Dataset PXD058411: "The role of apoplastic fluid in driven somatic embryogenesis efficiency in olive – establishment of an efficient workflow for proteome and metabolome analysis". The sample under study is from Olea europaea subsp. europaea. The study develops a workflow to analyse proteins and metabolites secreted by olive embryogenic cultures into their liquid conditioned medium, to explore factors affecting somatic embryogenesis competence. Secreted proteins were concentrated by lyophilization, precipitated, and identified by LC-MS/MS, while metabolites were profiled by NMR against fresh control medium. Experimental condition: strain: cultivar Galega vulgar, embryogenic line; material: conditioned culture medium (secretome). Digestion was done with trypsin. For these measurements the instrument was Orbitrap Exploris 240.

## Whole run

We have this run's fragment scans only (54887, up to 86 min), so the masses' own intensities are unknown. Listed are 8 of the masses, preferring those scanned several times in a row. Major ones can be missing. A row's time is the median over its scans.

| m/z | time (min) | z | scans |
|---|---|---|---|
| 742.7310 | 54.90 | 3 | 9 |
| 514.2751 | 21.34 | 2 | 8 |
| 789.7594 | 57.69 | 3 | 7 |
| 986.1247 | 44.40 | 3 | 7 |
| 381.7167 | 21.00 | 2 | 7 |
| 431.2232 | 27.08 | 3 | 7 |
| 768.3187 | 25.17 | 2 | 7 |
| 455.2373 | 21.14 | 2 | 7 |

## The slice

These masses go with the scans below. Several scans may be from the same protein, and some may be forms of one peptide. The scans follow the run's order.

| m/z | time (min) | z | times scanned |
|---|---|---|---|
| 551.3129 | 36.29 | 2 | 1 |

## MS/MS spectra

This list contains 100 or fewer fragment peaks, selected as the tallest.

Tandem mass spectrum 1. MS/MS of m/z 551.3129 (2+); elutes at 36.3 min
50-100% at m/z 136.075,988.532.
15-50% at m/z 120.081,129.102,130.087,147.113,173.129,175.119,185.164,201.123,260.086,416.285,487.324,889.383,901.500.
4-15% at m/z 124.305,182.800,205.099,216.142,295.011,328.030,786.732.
Fragment matches: 147.113 = y(1), 416.285 = y(4), 487.324 = y(5), 901.500 = y(9), 988.532 = y(10), 201.123 = b(2), 129.102 = y(1)-H2O, 130.087 = y(1)-NH3, 173.129 = a(2), 260.086 = int(SGD)
Candidate peptides:
#1 ISGDELAGVLK - 95%
Protein: Calcium-binding allergen Ole e 8 (Q9M7R0)

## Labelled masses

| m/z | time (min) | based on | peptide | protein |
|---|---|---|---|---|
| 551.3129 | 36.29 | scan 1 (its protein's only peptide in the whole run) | ISGDELAGVLK | Calcium-binding allergen Ole e 8 (Q9M7R0) (rests on one peptide) |